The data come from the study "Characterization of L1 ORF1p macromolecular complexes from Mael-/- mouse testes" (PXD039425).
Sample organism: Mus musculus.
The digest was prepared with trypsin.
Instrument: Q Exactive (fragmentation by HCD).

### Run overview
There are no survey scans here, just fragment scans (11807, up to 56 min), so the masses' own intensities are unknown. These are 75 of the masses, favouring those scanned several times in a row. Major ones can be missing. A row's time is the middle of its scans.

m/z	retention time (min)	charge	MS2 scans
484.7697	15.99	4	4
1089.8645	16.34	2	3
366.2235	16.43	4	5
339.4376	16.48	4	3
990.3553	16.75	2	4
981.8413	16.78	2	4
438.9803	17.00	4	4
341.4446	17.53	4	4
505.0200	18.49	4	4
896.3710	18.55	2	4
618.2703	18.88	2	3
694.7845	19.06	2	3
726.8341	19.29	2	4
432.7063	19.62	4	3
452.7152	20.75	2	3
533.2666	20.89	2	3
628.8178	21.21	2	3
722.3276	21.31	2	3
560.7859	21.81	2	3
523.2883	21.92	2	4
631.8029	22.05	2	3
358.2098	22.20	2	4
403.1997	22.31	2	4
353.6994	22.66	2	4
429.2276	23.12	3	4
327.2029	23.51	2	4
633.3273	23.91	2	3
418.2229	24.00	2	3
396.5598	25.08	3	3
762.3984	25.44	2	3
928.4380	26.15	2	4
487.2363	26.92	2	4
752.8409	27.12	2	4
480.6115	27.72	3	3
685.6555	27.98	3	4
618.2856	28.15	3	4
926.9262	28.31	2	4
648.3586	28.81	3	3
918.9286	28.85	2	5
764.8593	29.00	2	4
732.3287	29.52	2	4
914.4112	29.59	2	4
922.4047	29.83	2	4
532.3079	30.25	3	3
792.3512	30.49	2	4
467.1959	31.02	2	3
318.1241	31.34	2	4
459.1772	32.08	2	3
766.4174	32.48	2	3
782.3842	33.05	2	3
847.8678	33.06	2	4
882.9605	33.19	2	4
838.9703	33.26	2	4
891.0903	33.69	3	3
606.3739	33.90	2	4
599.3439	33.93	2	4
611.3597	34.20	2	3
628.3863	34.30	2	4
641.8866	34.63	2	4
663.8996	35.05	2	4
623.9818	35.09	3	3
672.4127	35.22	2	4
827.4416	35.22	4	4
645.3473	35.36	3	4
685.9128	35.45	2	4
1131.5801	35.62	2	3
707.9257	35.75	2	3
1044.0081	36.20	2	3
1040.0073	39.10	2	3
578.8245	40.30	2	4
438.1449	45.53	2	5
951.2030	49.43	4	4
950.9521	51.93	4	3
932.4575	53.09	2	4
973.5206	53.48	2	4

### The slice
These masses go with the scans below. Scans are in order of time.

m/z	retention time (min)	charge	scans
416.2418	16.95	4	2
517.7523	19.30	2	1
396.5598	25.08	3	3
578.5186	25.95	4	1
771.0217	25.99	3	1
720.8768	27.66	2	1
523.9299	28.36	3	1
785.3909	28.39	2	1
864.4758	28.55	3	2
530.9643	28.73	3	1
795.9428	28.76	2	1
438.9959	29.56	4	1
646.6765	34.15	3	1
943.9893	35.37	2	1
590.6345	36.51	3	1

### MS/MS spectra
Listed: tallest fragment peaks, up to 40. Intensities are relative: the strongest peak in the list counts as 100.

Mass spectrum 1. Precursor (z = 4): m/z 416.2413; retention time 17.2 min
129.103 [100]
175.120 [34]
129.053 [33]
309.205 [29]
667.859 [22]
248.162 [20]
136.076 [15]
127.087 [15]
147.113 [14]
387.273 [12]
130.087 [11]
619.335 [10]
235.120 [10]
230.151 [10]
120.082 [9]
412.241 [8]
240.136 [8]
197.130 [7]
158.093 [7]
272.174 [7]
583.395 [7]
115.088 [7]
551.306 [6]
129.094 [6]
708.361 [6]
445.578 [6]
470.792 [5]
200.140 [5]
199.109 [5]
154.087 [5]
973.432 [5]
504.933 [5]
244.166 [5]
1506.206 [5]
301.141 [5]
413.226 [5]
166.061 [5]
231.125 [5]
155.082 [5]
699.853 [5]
Candidate: KAKPHC(cam)SRNPVLVR
Estimated confidence: 99%
Could also be: none close
Peak assignments:
158.09 y1-NH3
175.12 y1
200.14 b2
387.27 y3
413.23 y10+++
445.58 y11+++
470.79 y8++
583.40 y5
619.34 y10++
667.86 y11++

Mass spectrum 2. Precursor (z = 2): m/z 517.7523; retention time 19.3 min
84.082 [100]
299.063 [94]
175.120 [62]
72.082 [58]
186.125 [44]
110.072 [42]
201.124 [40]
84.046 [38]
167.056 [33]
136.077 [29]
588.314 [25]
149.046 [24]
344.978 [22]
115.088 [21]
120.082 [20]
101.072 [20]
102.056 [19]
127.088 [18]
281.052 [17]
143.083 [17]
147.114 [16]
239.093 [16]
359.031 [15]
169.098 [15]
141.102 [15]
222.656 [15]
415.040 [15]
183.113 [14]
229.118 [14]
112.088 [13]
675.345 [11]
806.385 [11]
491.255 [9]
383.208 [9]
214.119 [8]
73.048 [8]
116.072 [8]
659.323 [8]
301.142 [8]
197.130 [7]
Candidate: EVMSPTGSAR
Estimated confidence: 99%
Could also be: none close
Peak assignments:
72.08 immonium V
84.05 immonium E-H2O
102.06 a1
112.09 immonium R-NH3
175.12 y1
201.12 a2
229.12 b2
491.26 y5
588.31 y6
675.35 y7
806.39 y8

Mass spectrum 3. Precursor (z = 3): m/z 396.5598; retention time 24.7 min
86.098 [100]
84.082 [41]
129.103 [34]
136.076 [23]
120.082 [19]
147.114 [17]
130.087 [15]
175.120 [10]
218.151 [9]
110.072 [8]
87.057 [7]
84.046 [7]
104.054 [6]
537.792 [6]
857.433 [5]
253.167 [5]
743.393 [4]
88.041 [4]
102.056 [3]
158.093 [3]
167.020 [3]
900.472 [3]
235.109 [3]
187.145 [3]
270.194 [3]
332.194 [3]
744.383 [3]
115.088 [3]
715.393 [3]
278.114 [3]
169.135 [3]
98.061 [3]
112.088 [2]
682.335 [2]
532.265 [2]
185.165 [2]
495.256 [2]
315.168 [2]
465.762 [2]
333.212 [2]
Candidate: ILVGNKC(cam)DLR
Estimated confidence: 55%
Could also be: LSLPSVSATNAK, 10%
More than one peptide fits the precursor and some of the fragments.
Peak assignments (first sequence):
84.08 immonium K-NH3
86.10 immonium L/I
87.06 immonium N
88.04 immonium D
112.09 immonium R-NH3
158.09 y1-NH3
175.12 y1
270.19 y2-H2O
537.79 y9++
900.47 b8

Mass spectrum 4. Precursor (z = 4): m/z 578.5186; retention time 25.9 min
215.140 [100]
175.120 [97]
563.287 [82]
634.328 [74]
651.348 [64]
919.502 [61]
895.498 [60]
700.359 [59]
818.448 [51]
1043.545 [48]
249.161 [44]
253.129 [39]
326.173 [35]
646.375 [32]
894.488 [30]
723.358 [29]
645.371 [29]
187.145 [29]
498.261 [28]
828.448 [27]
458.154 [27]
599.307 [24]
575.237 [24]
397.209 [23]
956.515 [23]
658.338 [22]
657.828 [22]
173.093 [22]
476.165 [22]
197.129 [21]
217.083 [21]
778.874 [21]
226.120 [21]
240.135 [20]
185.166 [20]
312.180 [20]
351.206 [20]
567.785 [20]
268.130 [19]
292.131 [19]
Candidate: SGDSEVYQMGDVSQKTTWHR
Estimated confidence: 99%
Could also be: none close
Peak assignments:
175.12 y1
312.18 y2
458.15 b5-H2O
476.17 b5
498.26 y3
575.24 b6
599.31 y4
657.83 y11++
700.36 y5
723.36 y12++
778.87 y13-NH3++
828.45 y6
956.52 y7
1043.55 y8

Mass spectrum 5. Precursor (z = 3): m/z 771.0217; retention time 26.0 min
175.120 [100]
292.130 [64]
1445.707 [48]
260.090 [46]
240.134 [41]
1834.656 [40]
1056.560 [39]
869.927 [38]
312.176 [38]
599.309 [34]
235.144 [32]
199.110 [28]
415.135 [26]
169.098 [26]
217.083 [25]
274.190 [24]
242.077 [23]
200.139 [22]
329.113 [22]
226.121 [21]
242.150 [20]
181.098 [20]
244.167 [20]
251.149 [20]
Same neutral mass as scan 4, at another charge and at about the same time. The peaks in common include scan 4's y1, y2 and y4.
Candidate: SGDSEVYQMGDVSQKTTWHR
Estimated confidence: 90%
Could also be: none close
Peak assignments:
175.12 y1
242.08 b3-H2O
260.09 b3
312.18 y2
329.11 b4-H2O
599.31 y4
1445.71 y12

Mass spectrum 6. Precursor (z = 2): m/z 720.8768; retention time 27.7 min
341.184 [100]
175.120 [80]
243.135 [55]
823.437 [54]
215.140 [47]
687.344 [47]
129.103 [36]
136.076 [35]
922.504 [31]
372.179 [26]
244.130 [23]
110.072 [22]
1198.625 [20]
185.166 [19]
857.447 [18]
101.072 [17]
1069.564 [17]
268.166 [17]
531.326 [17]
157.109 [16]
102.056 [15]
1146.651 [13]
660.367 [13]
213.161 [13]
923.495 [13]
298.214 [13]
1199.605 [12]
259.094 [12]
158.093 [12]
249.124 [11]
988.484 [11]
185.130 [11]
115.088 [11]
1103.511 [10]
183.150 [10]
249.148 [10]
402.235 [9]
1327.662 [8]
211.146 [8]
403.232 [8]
Candidate: IEEFVYEKLDR
Estimated confidence: 99%
Could also be: none close
Peak assignments:
102.06 immonium E
136.08 immonium Y
157.11 y1-H2O
158.09 y1-NH3
175.12 y1
215.14 a2
243.14 b2
259.09 int EE
372.18 b3
403.23 y3
531.33 y4
660.37 y5
823.44 y6
922.50 y7
1069.56 y8
1198.63 y9
1327.66 y10

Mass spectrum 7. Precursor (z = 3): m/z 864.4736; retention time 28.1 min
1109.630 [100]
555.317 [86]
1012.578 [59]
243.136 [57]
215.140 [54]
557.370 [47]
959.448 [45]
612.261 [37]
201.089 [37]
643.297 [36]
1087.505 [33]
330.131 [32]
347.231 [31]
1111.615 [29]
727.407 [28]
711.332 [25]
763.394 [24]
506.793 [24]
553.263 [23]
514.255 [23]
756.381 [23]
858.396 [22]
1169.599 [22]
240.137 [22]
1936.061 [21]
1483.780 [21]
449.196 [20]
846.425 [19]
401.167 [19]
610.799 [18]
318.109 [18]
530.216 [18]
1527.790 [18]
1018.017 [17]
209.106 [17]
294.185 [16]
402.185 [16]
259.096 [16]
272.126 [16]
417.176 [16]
Candidate: IEAEEAIKGLN(deam)GQKPPGATEPITVK
Estimated confidence: 90%
Could also be: none close
Peak assignments:
201.09 int EA
215.14 a2
243.14 b2
259.10 int EE
330.13 int EAE
347.23 y3
401.17 int AEEA
506.79 y10++
553.26 int PPGATE
555.32 y11++
557.37 y5
643.30 b6
756.38 b7
1012.58 y10
1018.02 b20++
1109.63 y11

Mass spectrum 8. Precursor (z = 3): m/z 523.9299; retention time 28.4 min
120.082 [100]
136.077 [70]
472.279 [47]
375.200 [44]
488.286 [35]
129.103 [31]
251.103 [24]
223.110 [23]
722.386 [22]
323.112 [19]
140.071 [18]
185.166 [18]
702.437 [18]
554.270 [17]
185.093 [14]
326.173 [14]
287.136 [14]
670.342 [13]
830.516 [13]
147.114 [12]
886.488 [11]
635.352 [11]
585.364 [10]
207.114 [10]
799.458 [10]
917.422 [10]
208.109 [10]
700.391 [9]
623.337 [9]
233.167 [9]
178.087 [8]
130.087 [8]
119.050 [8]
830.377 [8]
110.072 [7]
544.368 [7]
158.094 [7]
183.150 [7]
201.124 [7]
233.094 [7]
Candidate: ETGQRFESFLAER
Estimated confidence: 90%
Could also be: none close
Peak assignments:
120.08 immonium F
158.09 y1-NH3
287.14 y2-NH3
375.20 y3
488.29 y4
554.27 b5-H2O
635.35 y5
670.34 y11++
722.39 y6
830.38 b7-H2O
917.42 b8-H2O

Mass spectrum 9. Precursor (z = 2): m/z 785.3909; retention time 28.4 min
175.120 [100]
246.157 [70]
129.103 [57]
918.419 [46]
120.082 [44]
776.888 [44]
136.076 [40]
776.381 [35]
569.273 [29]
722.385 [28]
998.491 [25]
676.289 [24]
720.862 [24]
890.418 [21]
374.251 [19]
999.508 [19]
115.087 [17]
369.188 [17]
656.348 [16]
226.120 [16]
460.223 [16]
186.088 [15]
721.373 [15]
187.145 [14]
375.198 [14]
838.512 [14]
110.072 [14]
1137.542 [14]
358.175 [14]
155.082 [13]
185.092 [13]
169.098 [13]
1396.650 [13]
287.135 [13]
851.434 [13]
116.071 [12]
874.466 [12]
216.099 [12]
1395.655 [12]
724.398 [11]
Candidate: ETGQRFESFLAER
Estimated confidence: 99%
Could also be: none close
Peak assignments:
120.08 immonium F
175.12 y1
287.14 y2-NH3
358.18 y3-NH3
375.20 y3
720.86 y12++
722.39 y6
776.38 precursor-H2O++
776.89 precursor-NH3++
851.43 y7
998.49 y8
1395.66 b12
1396.65 b12 iso1

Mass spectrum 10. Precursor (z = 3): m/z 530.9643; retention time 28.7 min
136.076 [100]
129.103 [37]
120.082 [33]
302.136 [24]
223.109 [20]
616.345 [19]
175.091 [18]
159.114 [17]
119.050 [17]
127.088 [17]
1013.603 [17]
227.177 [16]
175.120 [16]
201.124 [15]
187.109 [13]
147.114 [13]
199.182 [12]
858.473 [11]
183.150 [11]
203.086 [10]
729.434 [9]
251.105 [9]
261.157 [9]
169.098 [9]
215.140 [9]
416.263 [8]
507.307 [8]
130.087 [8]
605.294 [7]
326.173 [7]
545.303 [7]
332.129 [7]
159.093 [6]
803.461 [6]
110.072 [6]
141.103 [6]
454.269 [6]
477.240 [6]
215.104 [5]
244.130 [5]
Candidate: YSVDIPLDKTVVNK
Estimated confidence: 90%
Could also be: none close
Peak assignments:
129.10 y1-H2O
130.09 y1-NH3
136.08 immonium Y
147.11 y1
223.11 a2
244.13 y2-NH3
251.11 b2
261.16 y2
302.14 int SVD
326.17 int DIP
454.27 int PLDK
507.31 y9++
803.46 y7
1013.60 y9

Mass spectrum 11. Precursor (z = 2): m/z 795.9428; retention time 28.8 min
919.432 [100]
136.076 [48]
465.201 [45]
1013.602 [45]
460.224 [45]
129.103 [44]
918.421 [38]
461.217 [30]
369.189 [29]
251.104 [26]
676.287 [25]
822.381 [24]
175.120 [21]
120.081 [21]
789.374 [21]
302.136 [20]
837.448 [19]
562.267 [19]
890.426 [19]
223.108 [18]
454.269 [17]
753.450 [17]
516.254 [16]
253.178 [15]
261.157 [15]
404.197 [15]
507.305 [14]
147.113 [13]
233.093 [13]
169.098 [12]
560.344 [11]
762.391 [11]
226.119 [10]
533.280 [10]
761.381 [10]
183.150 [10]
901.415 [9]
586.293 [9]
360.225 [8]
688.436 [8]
Same neutral mass as scan 10, in a different charge state and at about the same time. Shared peaks include scan 10's b2, y1, y2, y9 and y9++.
Candidate: YSVDIPLDKTVVNK
Estimated confidence: 99%
Could also be: none close
Peak assignments:
129.10 y1-H2O
136.08 immonium Y
147.11 y1
223.11 a2
233.09 b2-H2O
251.10 b2
261.16 y2
302.14 int SVD
360.23 y3
454.27 int PLDK
465.20 b4
507.31 y9++
560.34 y5
688.44 y6
1013.60 y9

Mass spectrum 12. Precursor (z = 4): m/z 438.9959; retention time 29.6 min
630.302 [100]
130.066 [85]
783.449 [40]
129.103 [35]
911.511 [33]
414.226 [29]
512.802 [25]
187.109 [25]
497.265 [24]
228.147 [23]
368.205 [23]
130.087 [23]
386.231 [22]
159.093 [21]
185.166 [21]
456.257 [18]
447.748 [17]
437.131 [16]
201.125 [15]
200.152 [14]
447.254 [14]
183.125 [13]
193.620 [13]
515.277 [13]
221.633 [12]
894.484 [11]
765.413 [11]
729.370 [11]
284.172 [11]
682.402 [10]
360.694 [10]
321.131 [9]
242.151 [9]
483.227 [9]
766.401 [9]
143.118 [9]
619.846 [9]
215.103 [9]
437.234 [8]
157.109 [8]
Candidate: RAWTDVIQTLREHK
Estimated confidence: 99%
Could also be: none close
Peak assignments:
129.10 y1-H2O
130.09 y1-NH3
159.09 immonium W
187.11 int DV-CO
200.15 a2
215.10 int DV
228.15 b2
242.15 int IQ
284.17 y2
386.23 a3
414.23 b3
447.25 y11+++
447.75 y7-NH3++
456.26 y7++
497.27 b4-H2O
512.80 y8++
515.28 b4
619.85 y10++
630.30 b5
682.40 y5
729.37 b6
783.45 y6
894.48 y7-NH3
911.51 y7

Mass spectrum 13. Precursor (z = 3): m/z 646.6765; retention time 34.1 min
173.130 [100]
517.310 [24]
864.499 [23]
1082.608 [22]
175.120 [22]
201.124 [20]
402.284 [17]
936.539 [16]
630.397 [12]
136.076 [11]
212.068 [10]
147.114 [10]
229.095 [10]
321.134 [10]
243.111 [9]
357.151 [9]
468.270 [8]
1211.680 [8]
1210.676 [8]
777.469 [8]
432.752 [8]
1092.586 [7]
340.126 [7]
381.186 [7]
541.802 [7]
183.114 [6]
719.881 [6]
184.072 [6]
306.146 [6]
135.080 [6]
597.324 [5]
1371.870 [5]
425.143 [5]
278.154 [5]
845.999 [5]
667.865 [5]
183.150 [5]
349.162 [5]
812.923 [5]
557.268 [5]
Candidate: EIGSLNNQFASFIDKVR
Estimated confidence: 99%
Could also be: none close
Peak assignments:
175.12 y1
306.15 int FAS
357.15 int NNQ
402.28 y3
432.75 y7++
468.27 y8++
517.31 y4
541.80 y9++
597.32 y10-NH3++
630.40 y5
719.88 y12++
777.47 y6
864.50 y7
1082.61 y9
1210.68 y10
1211.68 y10 iso1

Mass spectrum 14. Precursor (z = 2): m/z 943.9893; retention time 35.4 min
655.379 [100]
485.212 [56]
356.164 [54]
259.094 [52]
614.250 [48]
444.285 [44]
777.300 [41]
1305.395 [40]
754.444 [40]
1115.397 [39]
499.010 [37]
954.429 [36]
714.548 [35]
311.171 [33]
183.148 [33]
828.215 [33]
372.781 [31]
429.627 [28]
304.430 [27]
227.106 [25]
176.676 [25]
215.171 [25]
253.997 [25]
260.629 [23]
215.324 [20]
Candidate: C(pyrocam)LVEEYVEKVPNPSLK
Estimated confidence: 40%
Could also be: none close
Peak assignments:
259.09 int EE
311.17 int VPN
356.16 b3
444.29 y4
485.21 b4
614.25 b5
655.38 y6
754.44 y7
777.30 b6

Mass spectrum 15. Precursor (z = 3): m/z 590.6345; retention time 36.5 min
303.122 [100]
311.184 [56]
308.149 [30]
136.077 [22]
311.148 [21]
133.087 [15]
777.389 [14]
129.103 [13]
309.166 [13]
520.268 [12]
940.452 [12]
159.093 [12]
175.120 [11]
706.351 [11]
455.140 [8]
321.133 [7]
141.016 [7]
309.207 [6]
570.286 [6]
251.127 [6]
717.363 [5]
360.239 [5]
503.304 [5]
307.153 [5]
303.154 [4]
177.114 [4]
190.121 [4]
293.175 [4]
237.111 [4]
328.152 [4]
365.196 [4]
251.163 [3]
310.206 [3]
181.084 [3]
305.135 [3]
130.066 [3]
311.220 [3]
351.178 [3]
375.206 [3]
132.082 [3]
Candidate: (ac)-GDIKNFLYAWC(cam)GKR
Estimated confidence: 99%
Could also be: none close
Peak assignments:
136.08 immonium Y
159.09 immonium W
175.12 y1
328.15 b3
360.24 y3
375.21 int NFL
503.30 int IKNF
520.27 y4
570.29 b5
706.35 y5
717.36 b6
777.39 y6
940.45 y7

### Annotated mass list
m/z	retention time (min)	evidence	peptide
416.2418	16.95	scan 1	KAKPHC(cam)SRNPVLVR
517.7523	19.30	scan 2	EVMSPTGSAR
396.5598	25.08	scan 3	ILVGNKC(cam)DLR (uncertain)
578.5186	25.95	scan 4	SGDSEVYQMGDVSQKTTWHR
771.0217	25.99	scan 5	SGDSEVYQMGDVSQKTTWHR
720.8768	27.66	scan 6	IEEFVYEKLDR
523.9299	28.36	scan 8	ETGQRFESFLAER
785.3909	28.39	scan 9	ETGQRFESFLAER
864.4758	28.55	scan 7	IEAEEAIKGLN(deam)GQKPPGATEPITVK
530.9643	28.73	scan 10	YSVDIPLDKTVVNK
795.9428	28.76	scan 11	YSVDIPLDKTVVNK
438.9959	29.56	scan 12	RAWTDVIQTLREHK
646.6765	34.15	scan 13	EIGSLNNQFASFIDKVR
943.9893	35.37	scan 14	C(pyrocam)LVEEYVEKVPNPSLK (only a guess)
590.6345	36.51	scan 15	(ac)-GDIKNFLYAWC(cam)GKR